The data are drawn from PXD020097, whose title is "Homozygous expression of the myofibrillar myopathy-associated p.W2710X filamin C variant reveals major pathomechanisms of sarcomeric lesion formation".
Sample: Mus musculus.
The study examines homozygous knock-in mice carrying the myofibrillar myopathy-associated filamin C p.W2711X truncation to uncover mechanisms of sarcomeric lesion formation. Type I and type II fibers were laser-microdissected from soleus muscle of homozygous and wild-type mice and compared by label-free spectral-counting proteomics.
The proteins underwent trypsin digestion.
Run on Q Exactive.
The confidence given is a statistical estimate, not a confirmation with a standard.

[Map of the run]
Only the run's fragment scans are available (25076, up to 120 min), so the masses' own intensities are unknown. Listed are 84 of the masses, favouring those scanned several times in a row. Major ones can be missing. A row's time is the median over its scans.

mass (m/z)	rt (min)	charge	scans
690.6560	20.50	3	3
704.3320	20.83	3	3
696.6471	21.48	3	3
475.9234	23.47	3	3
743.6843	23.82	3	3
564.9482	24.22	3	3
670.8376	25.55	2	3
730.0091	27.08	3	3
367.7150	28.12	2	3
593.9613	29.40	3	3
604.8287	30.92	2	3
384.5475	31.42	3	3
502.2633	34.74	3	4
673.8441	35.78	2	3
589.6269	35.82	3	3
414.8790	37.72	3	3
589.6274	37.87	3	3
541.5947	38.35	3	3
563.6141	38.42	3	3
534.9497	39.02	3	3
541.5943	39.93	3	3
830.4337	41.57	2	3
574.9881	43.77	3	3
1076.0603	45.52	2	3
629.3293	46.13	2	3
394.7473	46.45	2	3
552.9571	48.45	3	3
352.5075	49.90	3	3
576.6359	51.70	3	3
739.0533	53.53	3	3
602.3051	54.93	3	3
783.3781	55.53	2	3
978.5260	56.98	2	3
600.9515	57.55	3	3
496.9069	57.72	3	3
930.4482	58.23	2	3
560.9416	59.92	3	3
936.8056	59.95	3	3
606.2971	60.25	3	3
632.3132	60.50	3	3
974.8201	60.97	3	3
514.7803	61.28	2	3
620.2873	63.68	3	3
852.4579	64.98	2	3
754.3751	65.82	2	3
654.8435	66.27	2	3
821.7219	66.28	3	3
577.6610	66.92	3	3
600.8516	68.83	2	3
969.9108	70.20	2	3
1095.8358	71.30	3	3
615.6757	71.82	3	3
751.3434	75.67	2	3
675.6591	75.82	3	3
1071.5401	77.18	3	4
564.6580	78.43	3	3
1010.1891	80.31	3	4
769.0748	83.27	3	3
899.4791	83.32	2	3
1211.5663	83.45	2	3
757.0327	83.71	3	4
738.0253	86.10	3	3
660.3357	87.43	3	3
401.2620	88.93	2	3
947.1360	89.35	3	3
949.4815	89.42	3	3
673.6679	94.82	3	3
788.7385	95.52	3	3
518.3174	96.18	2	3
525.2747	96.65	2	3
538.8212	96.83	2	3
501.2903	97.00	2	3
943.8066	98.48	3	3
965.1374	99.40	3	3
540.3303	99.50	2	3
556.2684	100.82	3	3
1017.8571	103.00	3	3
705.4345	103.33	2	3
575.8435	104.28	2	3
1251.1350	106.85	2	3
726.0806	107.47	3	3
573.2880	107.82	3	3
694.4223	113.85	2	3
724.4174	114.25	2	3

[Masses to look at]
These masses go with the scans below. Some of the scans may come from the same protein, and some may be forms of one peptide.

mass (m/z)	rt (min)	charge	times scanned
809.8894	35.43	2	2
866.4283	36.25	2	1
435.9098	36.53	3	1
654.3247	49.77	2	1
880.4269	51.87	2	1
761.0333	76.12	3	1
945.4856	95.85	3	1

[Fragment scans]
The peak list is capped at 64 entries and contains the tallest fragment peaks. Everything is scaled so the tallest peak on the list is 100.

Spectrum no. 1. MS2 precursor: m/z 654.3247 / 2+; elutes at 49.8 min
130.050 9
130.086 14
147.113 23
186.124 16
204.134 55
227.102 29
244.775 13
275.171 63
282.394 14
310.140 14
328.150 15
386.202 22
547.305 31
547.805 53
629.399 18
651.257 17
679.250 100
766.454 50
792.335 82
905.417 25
Proposed peptide: C(pyrocam)APETHLIQAGK
Probability: 75%
Lower-ranked matches: none in contention
From: Ryanodine receptor 1 (Ryr1, E9PZQ0), if the peptide is right
Peak labels: 147.113 (y1), 204.134 (y2), 275.171 (y3), 629.399 (y6), 766.454 (y7), 547.305 (y10^2), 679.250 (b6), 792.335 (b7), 905.417 (b8), 130.086 (y1-17), 186.124 (y2-18), 386.202 (y4-17), 651.257 (a6), 227.102 (PE internal), 310.140 (PET-18 internal), 328.150 (PET internal)

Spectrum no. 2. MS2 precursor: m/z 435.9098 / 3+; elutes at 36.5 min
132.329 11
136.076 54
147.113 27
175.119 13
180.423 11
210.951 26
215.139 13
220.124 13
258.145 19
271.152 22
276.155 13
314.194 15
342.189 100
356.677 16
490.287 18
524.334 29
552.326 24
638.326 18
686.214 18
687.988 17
Proposed peptide: (cam)-GRAPLTYTLEK
Probability: 75%
Lower-ranked matches: none in contention
From: Myomesin-3 (Myom3, A2ABU4), if the peptide is right
Peak labels: 147.113 (y1), 276.155 (y2), 490.287 (y4), 271.152 (b2), 342.189 (b3), 220.124 (b4^2), 552.326 (b5), 258.145 (y2-18), 314.194 (a3), 524.334 (a5), 215.139 (LT internal), 136.076 (Imm-Y)

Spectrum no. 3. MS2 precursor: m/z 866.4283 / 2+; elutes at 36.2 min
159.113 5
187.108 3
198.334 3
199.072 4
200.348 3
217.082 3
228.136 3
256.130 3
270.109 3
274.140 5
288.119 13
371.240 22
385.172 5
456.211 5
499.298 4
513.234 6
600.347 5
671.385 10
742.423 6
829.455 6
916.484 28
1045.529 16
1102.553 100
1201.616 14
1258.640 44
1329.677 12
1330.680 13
Proposed peptide: SVSEAGVGESSAATQPVR
Probability: 99%
Lower-ranked matches: none in contention
From: Myomesin-3 (Myom3, A2ABU4)
Peak labels: 371.240 (y3), 499.298 (y4), 600.347 (y5), 671.385 (y6), 742.423 (y7), 829.455 (y8), 916.484 (y9), 1045.529 (y10), 1102.553 (y11), 1201.616 (y12), 1258.640 (y13), 1329.677 (y14), 187.108 (b2), 274.140 (b3), 256.130 (b3-18), 385.172 (b4-18), 456.211 (b5-18), 513.234 (b6-18), 159.113 (a2), 199.072 (SE-18 internal), 217.082 (SE internal), 228.136 (AGV internal), 270.109 (SEA-18 internal), 288.119 (SEA internal), 1330.680 (y14 iso1)

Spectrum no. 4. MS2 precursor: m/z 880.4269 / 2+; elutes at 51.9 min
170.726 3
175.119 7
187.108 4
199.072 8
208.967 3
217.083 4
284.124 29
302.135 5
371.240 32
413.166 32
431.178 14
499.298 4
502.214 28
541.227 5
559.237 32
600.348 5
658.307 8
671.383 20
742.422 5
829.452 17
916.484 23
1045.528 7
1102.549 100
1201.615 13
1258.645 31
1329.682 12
Proposed peptide: (fo)-SVSEAGVGESSAATQPVR
Probability: 45%
Lower-ranked matches: SVS(fo)EAGVGESSAATQPVR - 40%
Too few site-determining ions to place the modification firmly.
From: Myomesin-3 (Myom3, A2ABU4)
Peak labels for the leading candidate: 175.119 (y1), 371.240 (y3), 499.298 (y4), 600.348 (y5), 671.383 (y6), 742.422 (y7), 829.452 (y8), 916.484 (y9), 1045.528 (y10), 1102.549 (y11), 1201.615 (y12), 1258.645 (y13), 1329.682 (y14), 302.135 (b3), 431.178 (b4), 502.214 (b5), 559.237 (b6), 658.307 (b7), 284.124 (b3-18), 413.166 (b4-18), 541.227 (b6-18), 187.108 (a2), 199.072 (SE-18 internal), 217.083 (SE internal)

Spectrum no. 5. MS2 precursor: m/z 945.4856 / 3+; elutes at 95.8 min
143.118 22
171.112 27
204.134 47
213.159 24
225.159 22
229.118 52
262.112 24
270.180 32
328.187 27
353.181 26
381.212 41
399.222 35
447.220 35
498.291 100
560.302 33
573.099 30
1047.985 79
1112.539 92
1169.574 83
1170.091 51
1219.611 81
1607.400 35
Proposed peptide: GLVEVIIQQLSEDDKGSYTAQLQDGK
Probability: 90%
Lower-ranked matches: none in contention
From: Myomesin-3 (Myom3, A2ABU4)
Peak labels: 204.134 (y2), 447.220 (y4), 560.302 (y5), 1112.539 (y20^2), 171.112 (b2), 270.180 (b3), 399.222 (b4), 498.291 (b5), 381.212 (b4-18), 143.118 (a2), 213.159 (LV internal), 229.118 (VE internal), 328.187 (VEV internal)

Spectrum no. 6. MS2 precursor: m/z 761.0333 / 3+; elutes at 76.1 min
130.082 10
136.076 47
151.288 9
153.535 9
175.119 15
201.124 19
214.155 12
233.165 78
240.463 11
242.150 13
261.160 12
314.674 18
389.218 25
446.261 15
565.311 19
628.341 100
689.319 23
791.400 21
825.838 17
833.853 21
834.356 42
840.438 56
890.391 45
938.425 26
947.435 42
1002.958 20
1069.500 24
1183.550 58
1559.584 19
Proposed peptide: FLQLLC(cam)EGHNNDFQNYLR
Probability: 99%
Lower-ranked matches: none in contention
From: Ryanodine receptor 1 (Ryr1, E9PZQ0)
Peak labels: 175.119 (y1), 565.311 (y4), 840.438 (y6), 1069.500 (y8), 1183.550 (y9), 689.319 (y11^2), 833.853 (y13^2), 890.391 (y14^2), 261.160 (b2), 389.218 (b3), 233.165 (a2), 214.155 (LQ-28 internal), 242.150 (LQ internal), 136.076 (Imm-Y)

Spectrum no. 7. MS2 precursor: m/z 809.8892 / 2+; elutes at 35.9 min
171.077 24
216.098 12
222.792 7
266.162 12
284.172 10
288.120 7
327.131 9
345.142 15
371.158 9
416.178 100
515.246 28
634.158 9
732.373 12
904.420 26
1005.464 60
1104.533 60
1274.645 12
Proposed peptide: (cam)-ASEAVVTGDYDAVHK
Probability: 70%
Lower-ranked matches: none in contention
From: Myomesin-3 (Myom3, A2ABU4), if the peptide is right
Peak labels: 284.172 (y2), 732.373 (y6), 904.420 (y8), 1005.464 (y9), 1104.533 (y10), 1274.645 (y12), 216.098 (b2), 345.142 (b3), 416.178 (b4), 515.246 (b5), 266.162 (y2-18), 327.131 (b3-18), 288.120 (SEA internal)

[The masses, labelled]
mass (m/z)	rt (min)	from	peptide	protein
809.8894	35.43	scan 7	(cam)-ASEAVVTGDYDAVHK (uncertain)	Myom3, if the peptide is right
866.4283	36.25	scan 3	SVSEAGVGESSAATQPVR	Myom3
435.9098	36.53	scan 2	(cam)-GRAPLTYTLEK (uncertain)	Myom3, if the peptide is right
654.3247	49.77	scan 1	C(pyrocam)APETHLIQAGK (uncertain)	Ryr1, if the peptide is right
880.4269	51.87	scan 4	(fo)-SVSEAGVGESSAATQPVR (site uncertain)	Myom3
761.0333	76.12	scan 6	FLQLLC(cam)EGHNNDFQNYLR	Ryr1
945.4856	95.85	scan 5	GLVEVIIQQLSEDDKGSYTAQLQDGK	Myom3

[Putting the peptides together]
- Scans 3, 4 and 5: 2 peptides of Myomesin-3 (Myom3, A2ABU4). These scans cover residues 677-694 and 1063-1088 of its 1439 residues. Scans 2 and 7 may belong here too.